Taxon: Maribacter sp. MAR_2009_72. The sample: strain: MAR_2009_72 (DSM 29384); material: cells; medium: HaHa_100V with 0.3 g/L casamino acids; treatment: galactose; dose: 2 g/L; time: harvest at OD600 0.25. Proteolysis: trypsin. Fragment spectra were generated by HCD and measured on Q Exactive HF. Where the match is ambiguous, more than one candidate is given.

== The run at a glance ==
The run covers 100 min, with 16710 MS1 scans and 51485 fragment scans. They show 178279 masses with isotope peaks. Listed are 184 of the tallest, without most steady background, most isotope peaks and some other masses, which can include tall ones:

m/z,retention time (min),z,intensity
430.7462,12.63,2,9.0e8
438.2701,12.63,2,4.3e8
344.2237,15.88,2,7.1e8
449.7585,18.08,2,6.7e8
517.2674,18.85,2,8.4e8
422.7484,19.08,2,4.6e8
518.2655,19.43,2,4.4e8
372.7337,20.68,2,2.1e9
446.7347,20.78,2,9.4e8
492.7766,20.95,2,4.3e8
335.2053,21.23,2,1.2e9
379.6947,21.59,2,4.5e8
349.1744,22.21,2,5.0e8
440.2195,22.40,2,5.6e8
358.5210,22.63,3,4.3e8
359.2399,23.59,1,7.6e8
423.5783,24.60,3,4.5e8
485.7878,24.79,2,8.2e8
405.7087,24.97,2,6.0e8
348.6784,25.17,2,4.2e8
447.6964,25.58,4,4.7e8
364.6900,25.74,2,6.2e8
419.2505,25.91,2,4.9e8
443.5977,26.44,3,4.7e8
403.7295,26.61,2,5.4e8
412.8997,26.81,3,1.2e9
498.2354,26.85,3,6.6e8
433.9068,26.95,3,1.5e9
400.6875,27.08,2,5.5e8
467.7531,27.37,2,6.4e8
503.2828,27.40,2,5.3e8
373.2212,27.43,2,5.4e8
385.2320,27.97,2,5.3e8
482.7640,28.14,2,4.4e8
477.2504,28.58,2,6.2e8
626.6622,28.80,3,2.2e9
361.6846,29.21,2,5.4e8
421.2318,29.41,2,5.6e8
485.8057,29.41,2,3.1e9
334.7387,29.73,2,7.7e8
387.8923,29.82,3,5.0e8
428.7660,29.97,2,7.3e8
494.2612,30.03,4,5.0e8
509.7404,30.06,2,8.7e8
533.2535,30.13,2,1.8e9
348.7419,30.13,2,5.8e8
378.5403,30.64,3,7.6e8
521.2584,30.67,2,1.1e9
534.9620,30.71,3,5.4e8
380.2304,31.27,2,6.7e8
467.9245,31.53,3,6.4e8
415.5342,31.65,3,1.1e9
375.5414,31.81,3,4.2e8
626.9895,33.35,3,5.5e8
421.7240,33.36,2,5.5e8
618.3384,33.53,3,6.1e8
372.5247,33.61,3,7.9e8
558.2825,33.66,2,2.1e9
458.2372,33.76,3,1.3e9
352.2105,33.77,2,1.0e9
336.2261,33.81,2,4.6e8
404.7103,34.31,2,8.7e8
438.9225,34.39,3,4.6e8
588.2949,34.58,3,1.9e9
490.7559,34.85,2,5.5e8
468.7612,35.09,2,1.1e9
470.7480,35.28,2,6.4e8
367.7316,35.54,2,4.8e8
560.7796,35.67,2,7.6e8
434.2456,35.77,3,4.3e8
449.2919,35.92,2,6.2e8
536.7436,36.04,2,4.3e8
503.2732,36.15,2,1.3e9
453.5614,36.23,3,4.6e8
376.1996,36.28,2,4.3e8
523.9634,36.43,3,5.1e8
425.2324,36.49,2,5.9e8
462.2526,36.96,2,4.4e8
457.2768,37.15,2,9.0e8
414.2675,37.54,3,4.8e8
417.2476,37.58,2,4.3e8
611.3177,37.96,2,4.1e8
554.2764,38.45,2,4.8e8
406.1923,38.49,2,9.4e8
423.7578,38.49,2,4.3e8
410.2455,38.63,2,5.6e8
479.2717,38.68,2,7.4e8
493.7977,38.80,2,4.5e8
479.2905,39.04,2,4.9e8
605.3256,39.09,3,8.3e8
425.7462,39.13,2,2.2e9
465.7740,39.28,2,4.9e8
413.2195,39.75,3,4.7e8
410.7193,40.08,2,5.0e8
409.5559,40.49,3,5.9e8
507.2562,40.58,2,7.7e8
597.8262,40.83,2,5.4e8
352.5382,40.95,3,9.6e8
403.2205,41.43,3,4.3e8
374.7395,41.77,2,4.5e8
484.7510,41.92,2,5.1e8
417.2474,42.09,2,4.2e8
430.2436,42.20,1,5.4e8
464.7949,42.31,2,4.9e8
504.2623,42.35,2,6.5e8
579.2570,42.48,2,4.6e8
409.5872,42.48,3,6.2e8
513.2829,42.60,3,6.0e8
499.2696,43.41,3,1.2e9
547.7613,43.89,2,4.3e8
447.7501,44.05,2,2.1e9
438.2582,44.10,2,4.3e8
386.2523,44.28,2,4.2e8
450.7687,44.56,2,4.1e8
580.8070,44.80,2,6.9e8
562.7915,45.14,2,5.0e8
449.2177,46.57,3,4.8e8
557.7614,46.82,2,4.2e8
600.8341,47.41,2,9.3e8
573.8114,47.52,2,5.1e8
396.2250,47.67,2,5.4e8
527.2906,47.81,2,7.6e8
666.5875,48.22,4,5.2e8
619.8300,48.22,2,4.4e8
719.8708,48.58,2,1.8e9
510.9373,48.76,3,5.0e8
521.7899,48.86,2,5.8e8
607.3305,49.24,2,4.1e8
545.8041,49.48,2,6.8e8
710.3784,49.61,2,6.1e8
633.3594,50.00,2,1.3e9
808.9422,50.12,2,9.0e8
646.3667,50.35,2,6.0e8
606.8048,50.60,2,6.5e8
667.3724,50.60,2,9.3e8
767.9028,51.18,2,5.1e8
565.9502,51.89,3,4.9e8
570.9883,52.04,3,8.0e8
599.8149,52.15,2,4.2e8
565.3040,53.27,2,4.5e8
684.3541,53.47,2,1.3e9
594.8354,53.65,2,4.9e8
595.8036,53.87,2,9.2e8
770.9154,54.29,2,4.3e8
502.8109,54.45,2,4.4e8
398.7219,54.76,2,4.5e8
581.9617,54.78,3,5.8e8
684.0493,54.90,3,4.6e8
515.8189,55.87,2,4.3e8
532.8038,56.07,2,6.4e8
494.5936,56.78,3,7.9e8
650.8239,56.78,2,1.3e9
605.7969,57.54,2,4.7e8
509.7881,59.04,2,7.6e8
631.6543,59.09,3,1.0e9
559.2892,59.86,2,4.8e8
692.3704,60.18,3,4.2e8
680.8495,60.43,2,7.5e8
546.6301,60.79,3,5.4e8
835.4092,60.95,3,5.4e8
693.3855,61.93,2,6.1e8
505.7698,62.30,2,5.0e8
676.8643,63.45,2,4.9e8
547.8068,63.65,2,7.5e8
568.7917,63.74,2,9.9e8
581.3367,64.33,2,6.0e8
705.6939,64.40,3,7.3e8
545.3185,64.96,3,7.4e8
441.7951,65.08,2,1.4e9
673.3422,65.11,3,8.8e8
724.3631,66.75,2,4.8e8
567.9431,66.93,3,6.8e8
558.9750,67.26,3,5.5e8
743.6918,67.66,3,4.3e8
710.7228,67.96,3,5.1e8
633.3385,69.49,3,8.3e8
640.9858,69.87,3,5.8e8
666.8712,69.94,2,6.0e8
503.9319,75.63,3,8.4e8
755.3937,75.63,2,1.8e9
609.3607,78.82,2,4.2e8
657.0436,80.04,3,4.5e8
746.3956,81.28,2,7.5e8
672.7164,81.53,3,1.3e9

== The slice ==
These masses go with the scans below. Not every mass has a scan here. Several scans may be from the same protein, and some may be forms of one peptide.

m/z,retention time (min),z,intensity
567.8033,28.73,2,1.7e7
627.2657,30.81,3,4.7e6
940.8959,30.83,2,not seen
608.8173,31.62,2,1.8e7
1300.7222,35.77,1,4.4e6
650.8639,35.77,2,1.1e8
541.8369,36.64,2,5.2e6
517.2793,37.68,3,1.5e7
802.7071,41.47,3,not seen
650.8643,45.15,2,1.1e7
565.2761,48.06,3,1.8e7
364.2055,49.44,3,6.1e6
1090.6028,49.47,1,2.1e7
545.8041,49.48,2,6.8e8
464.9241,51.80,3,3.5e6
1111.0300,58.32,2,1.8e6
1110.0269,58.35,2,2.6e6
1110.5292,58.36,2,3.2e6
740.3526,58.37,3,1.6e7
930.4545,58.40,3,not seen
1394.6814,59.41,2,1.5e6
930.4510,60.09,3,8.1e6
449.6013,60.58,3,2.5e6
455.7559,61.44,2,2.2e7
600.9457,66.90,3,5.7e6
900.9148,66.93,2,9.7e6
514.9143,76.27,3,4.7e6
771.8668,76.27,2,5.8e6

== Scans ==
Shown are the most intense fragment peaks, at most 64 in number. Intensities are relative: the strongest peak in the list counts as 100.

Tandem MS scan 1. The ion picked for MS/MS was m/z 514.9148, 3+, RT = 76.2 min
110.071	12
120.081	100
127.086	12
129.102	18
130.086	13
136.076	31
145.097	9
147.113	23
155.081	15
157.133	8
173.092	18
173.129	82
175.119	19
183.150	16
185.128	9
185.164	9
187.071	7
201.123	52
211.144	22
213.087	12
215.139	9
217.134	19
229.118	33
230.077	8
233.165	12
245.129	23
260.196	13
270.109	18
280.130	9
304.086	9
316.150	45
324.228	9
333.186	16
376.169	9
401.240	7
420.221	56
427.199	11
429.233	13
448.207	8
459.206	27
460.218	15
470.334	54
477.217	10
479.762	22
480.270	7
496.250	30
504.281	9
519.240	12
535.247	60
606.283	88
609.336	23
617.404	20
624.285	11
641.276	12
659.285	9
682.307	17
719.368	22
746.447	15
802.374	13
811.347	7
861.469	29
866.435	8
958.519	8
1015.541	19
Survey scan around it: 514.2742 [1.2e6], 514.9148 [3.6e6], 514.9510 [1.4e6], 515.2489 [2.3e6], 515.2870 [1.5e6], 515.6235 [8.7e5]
Proposed peptides:
1) EAPFMTFLADSTGR | 0.99
Fragment matches: 120.081 = imm F; 606.283 = y6; 535.247 = y5; 420.221 = y4; 719.368 = y7; 175.119 = y1; 173.092 = a2; 333.186 = y3; 624.285 = internal PFMTF; 427.199 = b4-H2O; 477.217 = internal PFMT; 659.285 = b6-H2O; 280.130 = b3-H2O; 376.169 = internal PFM; 866.435 = y8
Looks chimeric with: SIDLVGPDEFPLLK/3 at m/z 514.95, with 147.113 = y1; 201.123 = b2; 260.196 = y2; 316.150 = b3; 429.233 = b4; 470.334 = y4; 617.404 = y5; 746.447 = y6; 861.469 = y7; 958.519 = y8; 1015.541 = y9

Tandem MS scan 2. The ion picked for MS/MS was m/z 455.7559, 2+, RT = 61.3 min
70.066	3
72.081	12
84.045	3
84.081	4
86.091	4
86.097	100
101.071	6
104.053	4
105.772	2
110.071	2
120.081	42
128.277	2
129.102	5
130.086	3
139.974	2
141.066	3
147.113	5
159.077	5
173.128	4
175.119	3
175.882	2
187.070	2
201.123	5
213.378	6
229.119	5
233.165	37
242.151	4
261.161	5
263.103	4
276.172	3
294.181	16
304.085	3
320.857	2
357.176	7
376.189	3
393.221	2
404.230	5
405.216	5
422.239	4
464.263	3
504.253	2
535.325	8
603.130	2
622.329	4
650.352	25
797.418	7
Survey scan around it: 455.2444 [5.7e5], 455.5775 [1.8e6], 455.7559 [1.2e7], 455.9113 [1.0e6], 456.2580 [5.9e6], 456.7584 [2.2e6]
Proposed peptides:
1) LFDLQFK | 0.99
Fragment matches: 86.097 = imm L/I; 120.081 = imm F; 233.165 = a2; 650.352 = y5; 294.181 = y2; 535.325 = y4; 357.176 = internal DLQ; 797.418 = y6; 101.071 = imm Q; 147.113 = y1; 201.123 = internal DL-CO; 129.102 = y1-H2O; 405.216 = y3-NH3; 261.161 = b2; 229.119 = internal DL; 404.230 = y3-H2O; 422.239 = y3; 84.081 = imm K-NH3; 242.151 = internal LQ; 263.103 = internal FD; 84.045 = imm Q-NH3; 130.086 = y1-NH3; 376.189 = b3; 276.172 = y2-H2O

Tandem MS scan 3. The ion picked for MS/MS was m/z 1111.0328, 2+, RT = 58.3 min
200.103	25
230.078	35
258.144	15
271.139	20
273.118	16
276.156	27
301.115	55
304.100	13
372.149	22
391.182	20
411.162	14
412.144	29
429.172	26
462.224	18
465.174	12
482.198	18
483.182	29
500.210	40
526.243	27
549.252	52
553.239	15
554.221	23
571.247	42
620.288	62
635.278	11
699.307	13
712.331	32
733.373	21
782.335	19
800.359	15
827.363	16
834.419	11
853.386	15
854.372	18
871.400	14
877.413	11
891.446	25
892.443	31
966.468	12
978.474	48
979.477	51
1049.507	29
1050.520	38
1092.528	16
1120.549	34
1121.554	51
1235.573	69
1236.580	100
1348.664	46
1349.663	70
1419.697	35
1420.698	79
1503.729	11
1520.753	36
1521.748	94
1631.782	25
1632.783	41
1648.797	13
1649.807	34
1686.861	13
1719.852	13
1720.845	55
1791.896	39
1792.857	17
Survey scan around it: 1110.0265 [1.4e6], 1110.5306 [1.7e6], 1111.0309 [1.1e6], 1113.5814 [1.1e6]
Proposed peptides:
1) GGDAQAAQTAIDAASGTIASADEK selected as M+2 | 0.99
Fragment matches: 1236.580 = y13 iso1; 1521.748 = y16 iso1; 1420.698 = y15 iso1; 1349.663 = y14 iso1; 1235.573 = y13; 620.288 = y6; 1720.845 = y18 iso1; 301.115 = b4; 549.252 = y5; 979.477 = y10 iso1; 1121.554 = y12 iso1; 978.474 = y10; 1348.664 = y14; 571.247 = b7; 1632.783 = y17-NH3 iso1; 500.210 = b6; 1050.520 = y11 iso1; 1520.753 = y16; 230.078 = b3; 1419.697 = y15; 1120.549 = y12; 1649.807 = y17 iso1; 892.443 = y9 iso1; 1049.507 = y11; 483.182 = b6-NH3; 412.144 = b5-NH3; 276.156 = y2; 429.172 = b5; 891.446 = y9; 200.103 = internal AQ; 1631.782 = y17-NH3; 554.221 = b7-NH3; 372.149 = internal GDAQ; 733.373 = y7; 391.182 = y3; 271.139 = internal AQA; 782.335 = b9-H2O; 462.224 = y4; 854.372 = b10-NH3; 482.198 = b6-H2O; 273.118 = a4; 800.359 = b9; 853.386 = b10-H2O; 553.239 = b7-H2O; 258.144 = y2-H2O; 871.400 = b10; 411.162 = b5-H2O; 699.307 = b8; 1719.852 = y18; 1648.797 = y17; 966.468 = b11-H2O; 834.419 = y8; 1503.729 = y16-NH3

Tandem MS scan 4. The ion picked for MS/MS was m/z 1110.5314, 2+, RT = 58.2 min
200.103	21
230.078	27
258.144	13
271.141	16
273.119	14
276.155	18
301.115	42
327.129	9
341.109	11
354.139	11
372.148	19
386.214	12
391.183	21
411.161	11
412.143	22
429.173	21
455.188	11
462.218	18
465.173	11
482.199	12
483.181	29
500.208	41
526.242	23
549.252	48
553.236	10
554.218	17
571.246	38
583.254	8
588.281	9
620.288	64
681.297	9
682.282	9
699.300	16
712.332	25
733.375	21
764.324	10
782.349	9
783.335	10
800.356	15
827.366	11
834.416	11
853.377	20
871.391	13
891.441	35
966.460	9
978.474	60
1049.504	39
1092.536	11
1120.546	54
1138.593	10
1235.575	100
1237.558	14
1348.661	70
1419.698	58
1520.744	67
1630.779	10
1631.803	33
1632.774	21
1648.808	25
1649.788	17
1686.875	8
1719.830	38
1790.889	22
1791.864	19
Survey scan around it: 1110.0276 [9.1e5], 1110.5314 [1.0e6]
Proposed peptides:
1) GGDAQAAQTAIDAASGTIASADEK selected as M+1 | 0.99
Fragment matches: 1235.575 = y13; 1348.661 = y14; 1520.744 = y16; 620.288 = y6; 978.474 = y10; 1419.698 = y15; 1120.546 = y12; 549.252 = y5; 301.115 = b4; 500.208 = b6; 1049.504 = y11; 1719.830 = y18; 571.246 = b7; 891.441 = y9; 483.181 = b6-NH3; 230.078 = b3; 1648.808 = y17; 412.143 = b5-NH3; 1790.889 = y19; 391.183 = y3; 429.173 = b5; 200.103 = internal AQ; 733.375 = y7; 853.377 = b10-H2O; 462.218 = y4; 276.155 = y2; 554.218 = b7-NH3; 271.141 = internal AQA; 699.300 = b8; 800.356 = b9; 273.119 = a4; 871.391 = b10; 258.144 = y2-H2O; 482.199 = b6-H2O; 411.161 = b5-H2O; 834.416 = y8; 553.236 = b7-H2O; 783.335 = b9-NH3; 1630.779 = y17-H2O; 782.349 = b9-H2O; 682.282 = b8-NH3; 966.460 = b11-H2O; 681.297 = b8-H2O

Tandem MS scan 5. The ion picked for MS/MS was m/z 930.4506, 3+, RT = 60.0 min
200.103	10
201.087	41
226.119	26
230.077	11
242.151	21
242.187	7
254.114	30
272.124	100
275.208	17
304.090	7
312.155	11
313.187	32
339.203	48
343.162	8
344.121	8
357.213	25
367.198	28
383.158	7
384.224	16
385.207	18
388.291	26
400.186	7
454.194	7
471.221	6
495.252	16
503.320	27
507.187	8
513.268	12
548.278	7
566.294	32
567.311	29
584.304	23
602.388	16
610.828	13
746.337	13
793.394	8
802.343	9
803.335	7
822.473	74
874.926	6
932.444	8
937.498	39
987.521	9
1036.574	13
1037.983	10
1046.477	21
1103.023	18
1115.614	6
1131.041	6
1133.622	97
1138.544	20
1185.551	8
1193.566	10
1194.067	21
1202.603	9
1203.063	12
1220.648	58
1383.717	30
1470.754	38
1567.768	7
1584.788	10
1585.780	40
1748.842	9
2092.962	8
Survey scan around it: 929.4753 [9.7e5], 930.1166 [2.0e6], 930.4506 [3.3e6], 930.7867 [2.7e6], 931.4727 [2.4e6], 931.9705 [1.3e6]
Proposed peptides:
1) EAAIQAINDNYN(+0.98)SYSPVDGYVDLKK selected as M+1 | 0.90
Fragment matches: 272.124 = b3; 1133.622 = y10; 822.473 = y7; 1220.648 = y11; 201.087 = b2; 1585.780 = y14; 937.498 = y8; 1470.754 = y13; 313.187 = internal AIQ; 566.294 = b6-H2O; 254.114 = b3-H2O; 1383.717 = y12; 567.311 = y10++; 367.198 = b4-H2O; 503.320 = y4; 388.291 = y3; 357.213 = a4; 584.304 = b6; 1194.067 = y21-NH3++; 242.151 = internal IQ; 1046.477 = y18++; 1138.544 = y20++; 1103.023 = y19++; 385.207 = b4; 275.208 = y2; 602.388 = y5; 495.252 = b5-H2O; 384.224 = internal AAIQ; 610.828 = y11++; 1036.574 = y9; 513.268 = b5; 230.077 = internal ND; 312.155 = internal PVD; 1193.566 = y21-H2O++; 200.103 = internal QA; 1748.842 = y15; 344.121 = internal NDN; 507.187 = internal NDNY; 1185.551 = b11-H2O; 343.162 = internal IND; 793.394 = y14++; 1567.768 = y14-H2O; 242.187 = internal LK; 874.926 = y15++; 1115.614 = y10-H2O

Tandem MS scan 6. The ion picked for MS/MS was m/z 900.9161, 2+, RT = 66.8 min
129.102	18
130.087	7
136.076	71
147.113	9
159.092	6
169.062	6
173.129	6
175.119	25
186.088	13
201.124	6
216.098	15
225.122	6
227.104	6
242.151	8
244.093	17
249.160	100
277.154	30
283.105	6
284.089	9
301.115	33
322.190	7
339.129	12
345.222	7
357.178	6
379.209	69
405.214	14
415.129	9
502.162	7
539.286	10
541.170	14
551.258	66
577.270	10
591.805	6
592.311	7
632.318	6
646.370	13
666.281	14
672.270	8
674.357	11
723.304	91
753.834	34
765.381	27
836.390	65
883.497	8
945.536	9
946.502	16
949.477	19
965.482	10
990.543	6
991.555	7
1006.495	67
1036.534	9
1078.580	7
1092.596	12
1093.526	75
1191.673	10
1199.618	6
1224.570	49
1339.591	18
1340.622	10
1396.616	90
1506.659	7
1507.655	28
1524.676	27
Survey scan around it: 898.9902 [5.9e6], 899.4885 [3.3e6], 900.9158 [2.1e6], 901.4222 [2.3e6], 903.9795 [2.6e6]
Proposed peptides:
1) YIQGDMSGLLGDGDGFR | 0.99
Fragment matches: 249.160 = a2; 723.304 = y7; 1396.616 = y14; 1093.526 = y11; 136.076 = imm Y; 379.209 = y3; 1006.495 = y10; 551.258 = y5; 836.390 = y8; 1224.570 = y12; 753.834 = y15-H2O++; 301.115 = internal QGD; 277.154 = b2; 1507.655 = y15-NH3; 1524.676 = y15; 175.119 = y1; 949.477 = y9; 1339.591 = y13; 405.214 = b3; 666.281 = y6; 186.088 = internal QG; 242.151 = internal IQ; 322.190 = y2; 1506.659 = y15-H2O

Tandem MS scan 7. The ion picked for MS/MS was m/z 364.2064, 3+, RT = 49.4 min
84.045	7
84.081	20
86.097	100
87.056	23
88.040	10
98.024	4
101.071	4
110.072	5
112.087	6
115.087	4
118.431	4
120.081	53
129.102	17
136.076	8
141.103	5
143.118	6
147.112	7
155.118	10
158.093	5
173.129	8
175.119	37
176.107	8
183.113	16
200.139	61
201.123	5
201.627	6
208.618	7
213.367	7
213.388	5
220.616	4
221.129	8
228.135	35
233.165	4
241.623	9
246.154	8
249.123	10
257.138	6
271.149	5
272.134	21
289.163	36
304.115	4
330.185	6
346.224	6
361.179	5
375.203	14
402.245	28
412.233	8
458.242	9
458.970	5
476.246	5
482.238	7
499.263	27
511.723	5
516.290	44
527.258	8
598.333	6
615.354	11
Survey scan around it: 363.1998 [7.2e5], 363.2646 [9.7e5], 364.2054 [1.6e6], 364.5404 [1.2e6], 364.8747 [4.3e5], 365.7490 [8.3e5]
Proposed peptides:
1) NIFTVNINR | 0.99
Fragment matches: 86.097 = imm L/I; 200.139 = a2; 120.081 = imm F; 516.290 = y4; 175.119 = y1; 289.163 = y2; 228.135 = b2; 402.245 = y3; 499.263 = y4-NH3; 87.056 = a1; 272.134 = y2-NH3; 183.113 = internal TV-H2O; 375.203 = b3; 615.354 = y5; 249.123 = internal FT; 458.242 = b4-H2O; 221.129 = internal FT-CO; 173.129 = internal TV-CO; 112.087 = imm R-NH3; 201.627 = y3++; 598.333 = y5-NH3; 158.093 = y1-NH3; 476.246 = b4; 201.123 = internal TV

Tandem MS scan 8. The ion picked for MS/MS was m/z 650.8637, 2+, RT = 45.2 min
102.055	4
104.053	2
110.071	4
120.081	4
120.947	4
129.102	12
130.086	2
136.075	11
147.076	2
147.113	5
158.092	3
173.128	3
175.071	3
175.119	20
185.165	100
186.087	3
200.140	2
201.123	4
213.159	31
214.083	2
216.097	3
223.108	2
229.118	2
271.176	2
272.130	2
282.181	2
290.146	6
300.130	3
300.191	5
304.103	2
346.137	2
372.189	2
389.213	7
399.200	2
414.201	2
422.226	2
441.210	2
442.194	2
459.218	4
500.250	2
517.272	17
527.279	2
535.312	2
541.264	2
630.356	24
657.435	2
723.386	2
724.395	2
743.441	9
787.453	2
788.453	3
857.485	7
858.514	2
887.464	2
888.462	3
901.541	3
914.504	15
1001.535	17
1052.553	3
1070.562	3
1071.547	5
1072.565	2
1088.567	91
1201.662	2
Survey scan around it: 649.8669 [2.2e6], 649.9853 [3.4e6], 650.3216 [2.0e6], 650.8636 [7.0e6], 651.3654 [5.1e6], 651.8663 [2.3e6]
Proposed peptides:
1) VISSGNLLQVDR | 0.99
Fragment matches: 185.165 = a2; 1088.567 = y10; 213.159 = b2; 630.356 = y5; 175.119 = y1; 1001.535 = y9; 517.272 = y4; 914.504 = y8; 743.441 = y6; 389.213 = y3; 857.485 = y7; 290.146 = y2; 300.191 = b3; 1071.547 = y10-NH3; 201.123 = internal IS; 158.092 = y1-NH3; 175.071 = internal SS; 1070.562 = y10-H2O; 173.128 = internal IS-CO; 282.181 = b3-H2O; 1201.662 = y11; 372.189 = y3-NH3; 147.076 = internal SS-CO; 500.250 = y4-NH3; 346.137 = internal SSGN; 541.264 = b6-NH3

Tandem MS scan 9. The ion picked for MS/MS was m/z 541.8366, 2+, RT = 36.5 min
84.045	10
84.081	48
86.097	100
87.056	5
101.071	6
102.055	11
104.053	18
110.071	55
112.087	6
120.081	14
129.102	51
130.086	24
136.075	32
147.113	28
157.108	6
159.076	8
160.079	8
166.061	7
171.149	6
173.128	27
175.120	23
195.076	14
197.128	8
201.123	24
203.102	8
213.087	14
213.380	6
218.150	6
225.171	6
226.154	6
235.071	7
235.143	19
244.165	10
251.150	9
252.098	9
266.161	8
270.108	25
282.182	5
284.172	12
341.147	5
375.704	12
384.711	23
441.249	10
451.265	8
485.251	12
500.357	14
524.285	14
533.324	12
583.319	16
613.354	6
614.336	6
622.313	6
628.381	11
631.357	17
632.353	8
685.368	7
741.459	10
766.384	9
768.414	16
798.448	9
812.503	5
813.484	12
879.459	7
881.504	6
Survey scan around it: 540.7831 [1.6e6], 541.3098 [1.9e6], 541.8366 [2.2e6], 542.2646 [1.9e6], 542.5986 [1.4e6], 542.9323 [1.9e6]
Proposed peptides:
1) RIPTDVIIR | 0.90
Fragment matches: 86.097 = imm L/I; 175.120 = y1; 583.319 = b5; 500.357 = y4; 533.324 = p-NH3++; 813.484 = y7; 451.265 = b4-NH3; 157.108 = y1-H2O; 112.087 = imm R-NH3

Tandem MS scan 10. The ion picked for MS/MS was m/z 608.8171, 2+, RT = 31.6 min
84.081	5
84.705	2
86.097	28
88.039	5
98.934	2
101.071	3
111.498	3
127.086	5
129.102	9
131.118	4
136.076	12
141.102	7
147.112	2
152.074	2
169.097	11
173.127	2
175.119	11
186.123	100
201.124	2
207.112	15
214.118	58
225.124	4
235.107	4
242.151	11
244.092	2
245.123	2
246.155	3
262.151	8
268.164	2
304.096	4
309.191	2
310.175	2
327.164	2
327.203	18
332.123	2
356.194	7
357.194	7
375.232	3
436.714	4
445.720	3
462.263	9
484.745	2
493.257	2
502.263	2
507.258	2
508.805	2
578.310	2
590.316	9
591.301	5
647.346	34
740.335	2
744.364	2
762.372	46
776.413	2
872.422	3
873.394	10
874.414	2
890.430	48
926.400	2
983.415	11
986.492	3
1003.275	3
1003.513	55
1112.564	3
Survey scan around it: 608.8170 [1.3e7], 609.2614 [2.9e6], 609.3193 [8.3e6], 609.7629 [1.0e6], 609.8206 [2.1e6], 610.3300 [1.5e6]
Proposed peptides:
1) NVLQDGQSISR | 0.99
Fragment matches: 186.123 = a2; 214.118 = b2; 1003.513 = y9; 890.430 = y8; 762.372 = y7; 647.346 = y6; 86.097 = imm L/I; 327.203 = b3; 175.119 = y1; 242.151 = internal LQ; 873.394 = y8-NH3; 590.316 = y5; 462.263 = y4; 262.151 = y2; 88.039 = imm D; 436.714 = y8-H2O++; 986.492 = y9-NH3; 872.422 = y8-H2O; 375.232 = y3; 101.071 = imm Q; 445.720 = y8++; 201.124 = internal SI; 493.257 = y9-H2O++; 502.263 = y9++; 244.092 = internal QD; 173.127 = internal SI-CO; 310.175 = b3-NH3; 744.364 = y7-H2O; 309.191 = b3-H2O; 245.123 = y2-NH3

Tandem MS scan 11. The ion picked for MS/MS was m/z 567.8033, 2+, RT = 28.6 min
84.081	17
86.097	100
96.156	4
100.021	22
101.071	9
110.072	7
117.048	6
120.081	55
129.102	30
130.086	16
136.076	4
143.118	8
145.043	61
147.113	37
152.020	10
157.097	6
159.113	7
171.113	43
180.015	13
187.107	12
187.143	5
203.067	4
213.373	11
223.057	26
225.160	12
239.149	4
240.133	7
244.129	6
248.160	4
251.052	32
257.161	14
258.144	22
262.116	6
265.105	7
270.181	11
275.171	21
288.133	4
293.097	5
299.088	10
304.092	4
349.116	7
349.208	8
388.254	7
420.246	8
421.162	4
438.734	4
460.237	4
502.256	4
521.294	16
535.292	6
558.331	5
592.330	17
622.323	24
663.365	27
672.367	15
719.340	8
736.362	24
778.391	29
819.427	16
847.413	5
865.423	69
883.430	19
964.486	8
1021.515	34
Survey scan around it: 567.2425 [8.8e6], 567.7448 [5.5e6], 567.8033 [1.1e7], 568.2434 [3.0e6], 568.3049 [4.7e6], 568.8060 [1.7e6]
Proposed peptides:
1) IGVSDAATATTK | 0.99
Fragment matches: 86.097 = imm L/I; 865.423 = y9; 171.113 = b2; 147.113 = y1; 1021.515 = y11; 129.102 = y1-H2O; 778.391 = y8; 663.365 = y7; 84.081 = imm K-NH3; 592.330 = y6; 521.294 = y5; 130.086 = y1-NH3; 187.107 = internal VS; 270.181 = b3; 349.208 = y3; 964.486 = y10; 143.118 = a2; 420.246 = y4; 159.113 = internal VS-CO; 244.129 = internal GVS; 157.097 = internal GV; 847.413 = y9-H2O; 248.160 = y2; 203.067 = internal SD; 502.256 = y11-H2O++

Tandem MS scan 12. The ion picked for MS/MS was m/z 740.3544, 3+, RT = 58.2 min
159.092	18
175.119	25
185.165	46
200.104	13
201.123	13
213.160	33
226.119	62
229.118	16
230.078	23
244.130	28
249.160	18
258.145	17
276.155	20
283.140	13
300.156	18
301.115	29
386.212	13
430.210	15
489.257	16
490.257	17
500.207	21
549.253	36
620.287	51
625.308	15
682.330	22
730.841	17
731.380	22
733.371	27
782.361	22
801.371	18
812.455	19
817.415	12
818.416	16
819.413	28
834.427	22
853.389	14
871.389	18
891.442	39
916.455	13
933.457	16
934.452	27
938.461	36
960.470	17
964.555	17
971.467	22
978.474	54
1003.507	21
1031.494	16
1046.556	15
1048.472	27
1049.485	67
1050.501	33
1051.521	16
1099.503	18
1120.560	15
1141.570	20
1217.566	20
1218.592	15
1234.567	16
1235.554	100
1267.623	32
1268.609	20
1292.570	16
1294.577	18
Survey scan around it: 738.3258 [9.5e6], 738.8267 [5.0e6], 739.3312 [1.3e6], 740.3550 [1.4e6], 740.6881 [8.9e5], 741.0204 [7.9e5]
Proposed peptides:
1) GGDAQAAQTAIDAASGTIASADEK | 0.99
Fragment matches: 1235.554 = y13; 978.474 = y10; 620.287 = y6; 891.442 = y9; 549.253 = y5; 301.115 = b4; 733.371 = y7; 230.078 = b3; 834.427 = y8; 500.207 = b6; 1217.566 = y13-H2O; 276.155 = y2; 300.156 = internal AID; 871.389 = b10; 1099.503 = b12; 960.470 = y10-H2O; 258.145 = y2-H2O; 1031.494 = y11-H2O; 1120.560 = y12; 853.389 = b10-H2O

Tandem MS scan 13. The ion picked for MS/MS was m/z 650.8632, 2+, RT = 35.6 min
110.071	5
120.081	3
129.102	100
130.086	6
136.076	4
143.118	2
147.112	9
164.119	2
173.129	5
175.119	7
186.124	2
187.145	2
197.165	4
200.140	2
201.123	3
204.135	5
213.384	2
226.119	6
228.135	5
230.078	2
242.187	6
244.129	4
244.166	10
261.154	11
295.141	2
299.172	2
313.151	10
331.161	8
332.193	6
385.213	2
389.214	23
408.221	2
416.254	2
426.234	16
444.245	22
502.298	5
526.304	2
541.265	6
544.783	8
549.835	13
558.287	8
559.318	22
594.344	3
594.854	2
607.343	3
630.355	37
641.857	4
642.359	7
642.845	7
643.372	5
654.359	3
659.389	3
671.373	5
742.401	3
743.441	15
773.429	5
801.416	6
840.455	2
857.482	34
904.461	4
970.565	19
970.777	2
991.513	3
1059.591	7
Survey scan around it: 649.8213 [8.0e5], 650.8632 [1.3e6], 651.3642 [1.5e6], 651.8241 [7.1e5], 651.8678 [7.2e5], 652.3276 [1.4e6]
Same precursor as scan 8, but 10 min earlier. Shared peaks include that scan's y1, y3, y5, y6 and y7.
Proposed peptides:
1) VISSGNLLQVDR | 0.95
Fragment matches: 630.355 = y5; 857.482 = y7; 389.214 = y3; 444.245 = b5; 426.234 = b5-H2O; 743.441 = y6; 544.783 = y10++; 558.287 = b6; 175.119 = y1; 541.265 = b6-NH3; 671.373 = b7; 643.372 = a7; 641.857 = p-H2O++; 840.455 = y7-NH3

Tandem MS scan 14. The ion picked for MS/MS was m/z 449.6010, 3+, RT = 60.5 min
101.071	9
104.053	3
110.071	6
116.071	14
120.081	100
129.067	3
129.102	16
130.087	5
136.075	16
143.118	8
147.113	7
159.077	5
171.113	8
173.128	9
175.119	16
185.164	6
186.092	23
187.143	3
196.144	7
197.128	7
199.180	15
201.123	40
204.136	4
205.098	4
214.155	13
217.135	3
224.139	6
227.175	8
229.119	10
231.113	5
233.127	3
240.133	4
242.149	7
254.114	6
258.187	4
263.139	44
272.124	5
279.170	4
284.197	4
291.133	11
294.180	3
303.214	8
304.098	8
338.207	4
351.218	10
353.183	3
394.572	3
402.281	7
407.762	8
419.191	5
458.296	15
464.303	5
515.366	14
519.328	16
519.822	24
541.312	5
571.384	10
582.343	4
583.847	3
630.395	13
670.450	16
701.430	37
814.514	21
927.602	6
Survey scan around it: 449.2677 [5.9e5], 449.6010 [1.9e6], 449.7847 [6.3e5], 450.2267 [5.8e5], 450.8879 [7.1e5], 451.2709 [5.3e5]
Proposed peptides:
1) MVMGLGAQGKLIK selected as M+1 | 0.35
Fragment matches: 814.514 = y8; 129.102 = y1-H2O; 101.071 = imm Q; 407.762 = y8++; 147.113 = y1; 927.602 = y9; 130.087 = y1-NH3; 464.303 = y9++; 231.113 = b2; 104.053 = imm M; 187.143 = y3++

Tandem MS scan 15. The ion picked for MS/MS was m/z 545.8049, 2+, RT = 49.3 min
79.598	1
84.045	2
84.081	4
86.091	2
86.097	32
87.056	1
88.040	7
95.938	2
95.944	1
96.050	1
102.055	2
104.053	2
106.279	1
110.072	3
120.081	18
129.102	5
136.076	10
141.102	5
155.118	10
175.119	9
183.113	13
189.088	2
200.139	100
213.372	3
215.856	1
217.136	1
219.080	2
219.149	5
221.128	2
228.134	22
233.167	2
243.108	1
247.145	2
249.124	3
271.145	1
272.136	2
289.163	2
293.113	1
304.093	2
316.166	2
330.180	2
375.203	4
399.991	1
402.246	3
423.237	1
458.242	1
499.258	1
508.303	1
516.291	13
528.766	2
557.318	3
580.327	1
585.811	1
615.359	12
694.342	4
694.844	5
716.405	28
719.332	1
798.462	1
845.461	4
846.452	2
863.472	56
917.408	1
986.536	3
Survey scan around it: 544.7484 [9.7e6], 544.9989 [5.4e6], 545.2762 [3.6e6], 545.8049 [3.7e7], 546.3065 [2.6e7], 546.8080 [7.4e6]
The same neutral mass as scan 7, in a different charge state and at about the same time. The peaks in common include that scan's b2, b3, y1, y2, y3, y4 and y5.
Proposed peptides:
1) NIFTVNINR | 0.99
Fragment matches: 200.139 = a2; 863.472 = y7; 86.097 = imm L/I; 716.405 = y6; 228.134 = b2; 120.081 = imm F; 516.291 = y4; 615.359 = y5; 175.119 = y1; 375.203 = b3; 845.461 = y7-H2O; 402.246 = y3; 249.124 = internal FT; 846.452 = y7-NH3; 289.163 = y2; 221.128 = internal FT-CO; 272.136 = y2-NH3; 423.237 = y7-H2O++; 499.258 = y4-NH3; 87.056 = a1; 458.242 = b4-H2O

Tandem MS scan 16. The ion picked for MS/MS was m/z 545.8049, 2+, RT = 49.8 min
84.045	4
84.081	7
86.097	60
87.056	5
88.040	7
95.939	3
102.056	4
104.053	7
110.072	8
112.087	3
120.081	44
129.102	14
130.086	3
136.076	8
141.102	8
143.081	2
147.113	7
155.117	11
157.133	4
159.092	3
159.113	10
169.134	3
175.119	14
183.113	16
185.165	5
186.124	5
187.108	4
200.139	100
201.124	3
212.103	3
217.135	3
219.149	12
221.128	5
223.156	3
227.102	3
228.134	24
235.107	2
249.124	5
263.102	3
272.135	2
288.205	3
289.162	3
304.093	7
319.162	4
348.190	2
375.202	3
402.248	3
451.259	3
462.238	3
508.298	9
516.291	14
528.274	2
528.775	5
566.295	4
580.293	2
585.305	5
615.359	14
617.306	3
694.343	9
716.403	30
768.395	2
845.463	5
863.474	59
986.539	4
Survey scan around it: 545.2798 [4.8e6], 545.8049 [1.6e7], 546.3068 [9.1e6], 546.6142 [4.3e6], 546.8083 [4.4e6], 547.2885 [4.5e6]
The same precursor as scan 15. Shared peaks include scan 15's b3, y1, y2, y3, y4, y5, y6 and y7.
Proposed peptides:
1) NIFTVNINR | 0.99
Fragment matches: 200.139 = a2; 86.097 = imm L/I; 863.474 = y7; 120.081 = imm F; 716.403 = y6; 228.134 = b2; 183.113 = internal TV-H2O; 516.291 = y4; 175.119 = y1; 615.359 = y5; 87.056 = a1; 845.463 = y7-H2O; 221.128 = internal FT-CO; 249.124 = internal FT; 375.202 = b3; 402.248 = y3; 462.238 = internal FTVN; 201.124 = internal TV; 112.087 = imm R-NH3; 289.162 = y2; 272.135 = y2-NH3; 348.190 = internal FTV

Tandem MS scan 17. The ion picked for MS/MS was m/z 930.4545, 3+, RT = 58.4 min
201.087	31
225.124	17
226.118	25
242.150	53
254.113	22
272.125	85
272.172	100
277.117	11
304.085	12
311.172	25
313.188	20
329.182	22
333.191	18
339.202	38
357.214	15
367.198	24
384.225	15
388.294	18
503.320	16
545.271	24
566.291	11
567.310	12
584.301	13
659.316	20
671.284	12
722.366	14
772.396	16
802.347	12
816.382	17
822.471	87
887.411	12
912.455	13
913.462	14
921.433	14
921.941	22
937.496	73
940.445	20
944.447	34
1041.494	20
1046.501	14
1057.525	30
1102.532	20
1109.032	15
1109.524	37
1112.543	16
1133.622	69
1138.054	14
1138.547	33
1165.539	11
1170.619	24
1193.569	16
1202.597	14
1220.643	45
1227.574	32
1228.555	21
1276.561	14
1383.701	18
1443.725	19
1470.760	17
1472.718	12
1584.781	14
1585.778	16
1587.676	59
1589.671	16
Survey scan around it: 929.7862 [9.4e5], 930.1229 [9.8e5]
Proposed peptides:
1) EAAIQAINDNYNSYSPVDGYVDLKK selected as M+2 | 0.95
Fragment matches: 822.471 = y7; 272.125 = b3; 937.496 = y8; 1133.622 = y10; 1220.643 = y11; 1138.547 = y20++ iso1; 201.087 = b2; 367.198 = b4-H2O; 254.113 = b3-H2O; 1102.532 = y19++; 313.188 = internal AIQ; 388.294 = y3; 1383.701 = y12; 1470.760 = y13; 503.320 = y4; 1193.569 = y21-NH3++; 1585.778 = y14 iso1; 384.225 = internal AAIQ; 357.214 = internal DLK; 1138.054 = y20++; 1584.781 = y14; 584.301 = b6; 567.310 = y10++; 566.291 = b6-H2O

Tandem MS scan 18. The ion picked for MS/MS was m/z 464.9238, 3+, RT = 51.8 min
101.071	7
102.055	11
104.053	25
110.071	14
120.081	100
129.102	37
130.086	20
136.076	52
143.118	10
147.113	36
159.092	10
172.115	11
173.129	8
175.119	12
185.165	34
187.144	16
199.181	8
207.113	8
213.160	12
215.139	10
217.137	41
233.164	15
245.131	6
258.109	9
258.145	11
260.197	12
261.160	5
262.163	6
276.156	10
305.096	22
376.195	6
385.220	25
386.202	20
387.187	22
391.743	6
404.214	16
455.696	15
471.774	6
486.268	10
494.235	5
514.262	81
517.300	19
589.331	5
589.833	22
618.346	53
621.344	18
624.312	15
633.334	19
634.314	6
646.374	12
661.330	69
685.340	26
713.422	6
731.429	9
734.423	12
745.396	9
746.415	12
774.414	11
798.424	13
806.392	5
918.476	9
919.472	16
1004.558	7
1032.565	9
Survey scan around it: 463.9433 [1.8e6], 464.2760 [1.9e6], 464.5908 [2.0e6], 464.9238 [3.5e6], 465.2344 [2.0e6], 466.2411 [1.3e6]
Proposed peptides:
1) RLDEFLTIQEK selected as M+1 | 0.99
Fragment matches: 120.081 = imm F; 514.262 = b4; 661.330 = b5; 618.346 = y5; 129.102 = y1-H2O; 147.113 = y1; 385.220 = b3; 387.187 = y3-NH3; 130.086 = y1-NH3; 386.202 = y3-H2O; 517.300 = y4; 633.334 = a5; 404.214 = y3; 187.144 = internal LT-CO; 233.164 = internal FL-CO; 746.415 = a6; 258.145 = y2-H2O; 774.414 = b6; 102.055 = imm E; 215.139 = internal LT; 486.268 = b8-NH3++; 276.156 = y2; 258.109 = internal QE; 731.429 = y6; 101.071 = imm Q; 713.422 = y6-H2O; 261.160 = internal FL

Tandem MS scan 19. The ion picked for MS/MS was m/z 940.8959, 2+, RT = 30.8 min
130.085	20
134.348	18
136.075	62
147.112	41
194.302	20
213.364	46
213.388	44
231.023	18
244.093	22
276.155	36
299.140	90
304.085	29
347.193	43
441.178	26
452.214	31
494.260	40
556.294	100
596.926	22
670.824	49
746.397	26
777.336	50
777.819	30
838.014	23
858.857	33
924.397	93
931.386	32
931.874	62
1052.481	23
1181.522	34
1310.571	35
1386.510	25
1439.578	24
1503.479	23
Proposed peptides:
1) YYNEEEKGDEEFAEK selected as M+1 | 0.99
Fragment matches: 924.397 = y8; 299.140 = a2; 136.075 = imm Y; 931.874 = p-NH3++; 777.336 = y13++; 347.193 = y3; 147.112 = y1; 494.260 = y4; 276.155 = y2; 1310.571 = y11; 1181.522 = y10; 858.857 = y14++; 931.386 = p-H2O++; 441.178 = b3; 1386.510 = b11; 1052.481 = y9; 244.093 = internal NE; 130.085 = y1-NH3

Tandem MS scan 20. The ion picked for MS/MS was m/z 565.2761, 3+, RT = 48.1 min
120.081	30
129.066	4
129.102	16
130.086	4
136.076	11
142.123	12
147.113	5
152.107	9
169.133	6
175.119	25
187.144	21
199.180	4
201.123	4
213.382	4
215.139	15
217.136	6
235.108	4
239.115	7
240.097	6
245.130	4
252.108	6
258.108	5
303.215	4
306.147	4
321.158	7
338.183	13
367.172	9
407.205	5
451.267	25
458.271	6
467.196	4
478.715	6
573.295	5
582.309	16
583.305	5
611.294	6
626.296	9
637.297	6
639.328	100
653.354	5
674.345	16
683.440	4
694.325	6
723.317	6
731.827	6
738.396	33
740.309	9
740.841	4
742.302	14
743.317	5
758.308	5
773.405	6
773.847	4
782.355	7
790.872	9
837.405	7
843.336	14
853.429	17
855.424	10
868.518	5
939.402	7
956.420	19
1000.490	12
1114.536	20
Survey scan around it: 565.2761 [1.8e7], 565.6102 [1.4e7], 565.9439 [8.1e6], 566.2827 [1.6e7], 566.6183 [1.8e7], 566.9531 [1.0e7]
Proposed peptides:
1) LTNNHNFDVGMLYR | 0.99
Fragment matches: 639.328 = y5; 738.396 = y6; 120.081 = imm F; 451.267 = y3; 175.119 = y1; 187.144 = a2; 1114.536 = y9; 956.420 = b8; 853.429 = y7; 582.309 = y4; 215.139 = b2; 338.183 = y2; 1000.490 = y8; 136.076 = imm Y; 790.872 = y13++; 626.296 = y10++; 939.402 = b8-NH3; 321.158 = y2-NH3; 782.355 = y13-NH3++; 252.108 = internal NH; 731.827 = y12-NH3++; 217.136 = internal ML-CO; 478.715 = b8++; 694.325 = b6; 245.130 = internal ML
Looks chimeric with: THQPFMLVTDM(+15.99)SLR/3 at m/z 564.61, with 239.115 = b2; 367.172 = b3; 611.294 = b5; 637.297 = y5; 855.424 = b7

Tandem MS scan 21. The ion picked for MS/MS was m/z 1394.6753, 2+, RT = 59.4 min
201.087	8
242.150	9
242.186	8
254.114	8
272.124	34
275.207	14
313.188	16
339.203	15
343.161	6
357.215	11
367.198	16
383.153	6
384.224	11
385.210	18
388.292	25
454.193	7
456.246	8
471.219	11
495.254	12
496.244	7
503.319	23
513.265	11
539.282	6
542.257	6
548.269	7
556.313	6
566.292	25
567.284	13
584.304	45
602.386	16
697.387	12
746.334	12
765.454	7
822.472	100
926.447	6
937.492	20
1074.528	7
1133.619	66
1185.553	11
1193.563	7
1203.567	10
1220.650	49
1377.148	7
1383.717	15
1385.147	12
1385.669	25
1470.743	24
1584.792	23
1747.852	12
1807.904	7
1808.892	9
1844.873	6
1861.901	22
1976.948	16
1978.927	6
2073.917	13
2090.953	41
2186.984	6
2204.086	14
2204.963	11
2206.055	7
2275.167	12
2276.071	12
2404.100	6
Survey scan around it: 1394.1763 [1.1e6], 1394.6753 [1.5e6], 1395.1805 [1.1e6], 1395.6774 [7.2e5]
Proposed peptides:
1) EAAIQAINDNYNSYSPVDGYVDLKK selected as M+1 | 0.99
Fragment matches: 822.472 = y7; 1133.619 = y10; 1220.650 = y11; 584.304 = b6; 2090.953 = y18; 272.124 = b3; 566.292 = b6-H2O; 388.292 = y3; 1385.669 = p-NH3++; 1470.743 = y13; 1584.792 = y14; 503.319 = y4; 1861.901 = y16; 937.492 = y8; 385.210 = b4; 367.198 = b4-H2O; 313.188 = internal AIQ; 602.386 = y5; 1383.717 = y12; 275.207 = y2; 495.254 = b5-H2O; 1747.852 = y15; 697.387 = b7; 384.224 = internal AAIQ; 357.215 = a4; 1185.553 = b11-H2O; 513.265 = b5; 1203.567 = b11; 242.150 = internal IQ; 254.114 = b3-H2O; 242.186 = internal LK; 201.087 = b2; 1193.563 = y21-NH3++; 765.454 = y6; 496.244 = b5-NH3; 1844.873 = y16-NH3; 556.313 = a6; 343.161 = internal IND

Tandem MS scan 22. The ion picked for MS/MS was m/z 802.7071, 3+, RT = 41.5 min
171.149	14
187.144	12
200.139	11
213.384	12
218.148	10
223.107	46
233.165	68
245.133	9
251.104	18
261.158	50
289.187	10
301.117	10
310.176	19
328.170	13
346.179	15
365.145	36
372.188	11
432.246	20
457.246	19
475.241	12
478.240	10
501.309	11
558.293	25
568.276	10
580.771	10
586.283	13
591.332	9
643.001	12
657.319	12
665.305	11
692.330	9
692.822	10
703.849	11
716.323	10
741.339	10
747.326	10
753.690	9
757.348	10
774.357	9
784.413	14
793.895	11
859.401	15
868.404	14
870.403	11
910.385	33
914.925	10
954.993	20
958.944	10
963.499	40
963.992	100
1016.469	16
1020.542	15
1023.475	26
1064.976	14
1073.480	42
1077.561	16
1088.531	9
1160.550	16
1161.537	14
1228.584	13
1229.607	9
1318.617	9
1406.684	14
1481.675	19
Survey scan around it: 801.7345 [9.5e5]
Proposed peptides:
1) FLNDAQHVYSAHLYNENENK | 0.99
Fragment matches: 233.165 = a2; 261.158 = b2; 1073.480 = b18++; 910.385 = y7; 1023.475 = y8; 1481.675 = y12; 1016.469 = y17++; 1160.550 = y9; 859.401 = y14++; 1064.976 = b18-NH3++; 1228.584 = b11-H2O; 372.188 = y3-H2O; 301.117 = internal NDA; 741.339 = y12++; 580.771 = y9++; 958.944 = y16++; 747.326 = y6; 914.925 = y15-NH3++; 692.330 = b12++; 1318.617 = y11; 753.690 = y19+++; 1088.531 = b9

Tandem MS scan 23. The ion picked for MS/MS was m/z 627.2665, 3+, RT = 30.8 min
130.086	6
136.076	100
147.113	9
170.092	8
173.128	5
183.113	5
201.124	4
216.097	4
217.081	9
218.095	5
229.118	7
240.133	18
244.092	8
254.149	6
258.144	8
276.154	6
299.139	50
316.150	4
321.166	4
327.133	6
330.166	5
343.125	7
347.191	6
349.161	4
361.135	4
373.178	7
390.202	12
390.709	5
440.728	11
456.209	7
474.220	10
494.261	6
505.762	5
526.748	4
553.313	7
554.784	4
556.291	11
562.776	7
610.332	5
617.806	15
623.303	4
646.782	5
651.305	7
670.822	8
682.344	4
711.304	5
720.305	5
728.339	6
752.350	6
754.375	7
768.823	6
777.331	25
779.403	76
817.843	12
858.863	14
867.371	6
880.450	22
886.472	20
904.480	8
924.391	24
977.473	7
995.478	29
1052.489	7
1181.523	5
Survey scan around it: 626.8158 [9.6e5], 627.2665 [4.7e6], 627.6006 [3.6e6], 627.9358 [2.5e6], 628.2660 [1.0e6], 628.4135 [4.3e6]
Proposed peptides:
1) YYNEEEKGDEEFAEK | 0.99
Fragment matches: 136.076 = imm Y; 299.139 = a2; 777.331 = y13++; 924.391 = y8; 858.863 = y14++; 147.113 = y1; 258.144 = y2-H2O; 244.092 = internal NE; 1052.489 = y9; 494.261 = y4; 867.371 = y7; 347.191 = y3; 327.133 = b2; 768.823 = y13-NH3++; 130.086 = y1-NH3; 276.154 = y2; 752.350 = y6; 1181.523 = y10; 646.782 = y11-H2O++; 720.305 = y12++; 330.166 = y3-NH3; 711.304 = y12-H2O++; 216.097 = internal NE-CO; 623.303 = y5; 526.748 = y9++

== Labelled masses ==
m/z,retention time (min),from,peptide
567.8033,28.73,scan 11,IGVSDAATATTK
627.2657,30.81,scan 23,YYNEEEKGDEEFAEK
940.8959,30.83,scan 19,YYNEEEKGDEEFAEK selected as M+1
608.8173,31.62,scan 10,NVLQDGQSISR
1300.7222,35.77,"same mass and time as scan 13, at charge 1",VISSGNLLQVDR
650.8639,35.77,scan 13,VISSGNLLQVDR
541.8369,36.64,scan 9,RIPTDVIIR
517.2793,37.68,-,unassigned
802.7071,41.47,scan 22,FLNDAQHVYSAHLYNENENK
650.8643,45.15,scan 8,VISSGNLLQVDR
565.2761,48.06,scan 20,LTNNHNFDVGMLYR
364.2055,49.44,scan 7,NIFTVNINR
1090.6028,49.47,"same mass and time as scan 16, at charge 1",NIFTVNINR
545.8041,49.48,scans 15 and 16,NIFTVNINR
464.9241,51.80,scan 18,RLDEFLTIQEK selected as M+1
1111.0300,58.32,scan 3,GGDAQAAQTAIDAASGTIASADEK selected as M+2
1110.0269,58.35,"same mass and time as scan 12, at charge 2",GGDAQAAQTAIDAASGTIASADEK
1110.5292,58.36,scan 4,GGDAQAAQTAIDAASGTIASADEK selected as M+1
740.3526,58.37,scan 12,GGDAQAAQTAIDAASGTIASADEK
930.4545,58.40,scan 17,EAAIQAINDNYNSYSPVDGYVDLKK selected as M+2
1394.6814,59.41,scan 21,EAAIQAINDNYNSYSPVDGYVDLKK selected as M+1
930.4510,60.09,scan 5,EAAIQAINDNYN(+0.98)SYSPVDGYVDLKK selected as M+1
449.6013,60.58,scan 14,MVMGLGAQGKLIK selected as M+1 (only a guess)
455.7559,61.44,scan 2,LFDLQFK
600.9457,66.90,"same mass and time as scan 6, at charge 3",YIQGDMSGLLGDGDGFR
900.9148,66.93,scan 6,YIQGDMSGLLGDGDGFR
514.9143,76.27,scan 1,EAPFMTFLADSTGR
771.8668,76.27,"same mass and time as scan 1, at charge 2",EAPFMTFLADSTGR